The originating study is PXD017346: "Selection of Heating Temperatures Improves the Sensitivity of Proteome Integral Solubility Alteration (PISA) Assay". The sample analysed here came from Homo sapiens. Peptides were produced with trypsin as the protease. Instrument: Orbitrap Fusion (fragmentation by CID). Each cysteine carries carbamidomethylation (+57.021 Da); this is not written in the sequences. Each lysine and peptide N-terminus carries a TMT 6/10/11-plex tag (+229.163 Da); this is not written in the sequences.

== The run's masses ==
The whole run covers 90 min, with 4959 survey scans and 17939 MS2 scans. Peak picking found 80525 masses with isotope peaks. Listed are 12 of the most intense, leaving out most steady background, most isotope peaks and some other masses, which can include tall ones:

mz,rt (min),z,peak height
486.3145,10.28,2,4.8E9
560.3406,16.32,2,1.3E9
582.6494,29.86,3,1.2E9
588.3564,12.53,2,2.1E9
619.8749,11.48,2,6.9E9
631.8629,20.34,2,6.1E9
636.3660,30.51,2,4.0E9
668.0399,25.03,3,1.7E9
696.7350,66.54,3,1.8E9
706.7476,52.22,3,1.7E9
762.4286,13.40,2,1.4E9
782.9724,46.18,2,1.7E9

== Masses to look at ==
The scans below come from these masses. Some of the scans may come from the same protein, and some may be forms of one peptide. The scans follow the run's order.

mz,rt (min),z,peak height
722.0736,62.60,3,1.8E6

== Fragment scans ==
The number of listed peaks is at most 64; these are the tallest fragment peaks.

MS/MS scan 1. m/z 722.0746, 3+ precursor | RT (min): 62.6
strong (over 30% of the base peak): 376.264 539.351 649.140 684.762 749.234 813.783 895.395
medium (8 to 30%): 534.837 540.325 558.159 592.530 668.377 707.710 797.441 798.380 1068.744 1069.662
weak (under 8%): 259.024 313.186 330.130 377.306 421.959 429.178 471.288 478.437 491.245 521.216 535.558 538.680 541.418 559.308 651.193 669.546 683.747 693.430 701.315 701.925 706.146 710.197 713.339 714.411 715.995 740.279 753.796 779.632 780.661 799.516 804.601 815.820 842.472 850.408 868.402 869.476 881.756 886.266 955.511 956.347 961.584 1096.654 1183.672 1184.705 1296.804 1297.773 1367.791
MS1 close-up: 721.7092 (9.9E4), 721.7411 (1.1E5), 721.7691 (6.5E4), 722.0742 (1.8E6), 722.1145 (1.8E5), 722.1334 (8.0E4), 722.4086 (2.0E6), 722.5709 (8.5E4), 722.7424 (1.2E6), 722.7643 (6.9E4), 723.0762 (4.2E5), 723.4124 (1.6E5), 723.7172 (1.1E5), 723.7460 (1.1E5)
Peak identities: AEE internal at 330.130, y1 at 376.264, y2 at 539.351, y3 at 668.377, b4 at 714.411, y4 at 797.441, b5 at 842.472, b8 at 1183.672, b10 at 1367.791
Possible identities: {"LQGWQLIDLAEEYK": "99%"}

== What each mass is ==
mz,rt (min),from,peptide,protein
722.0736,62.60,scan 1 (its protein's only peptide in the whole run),LQGWQLIDLAEEYK,MTMR6 (rests on one peptide)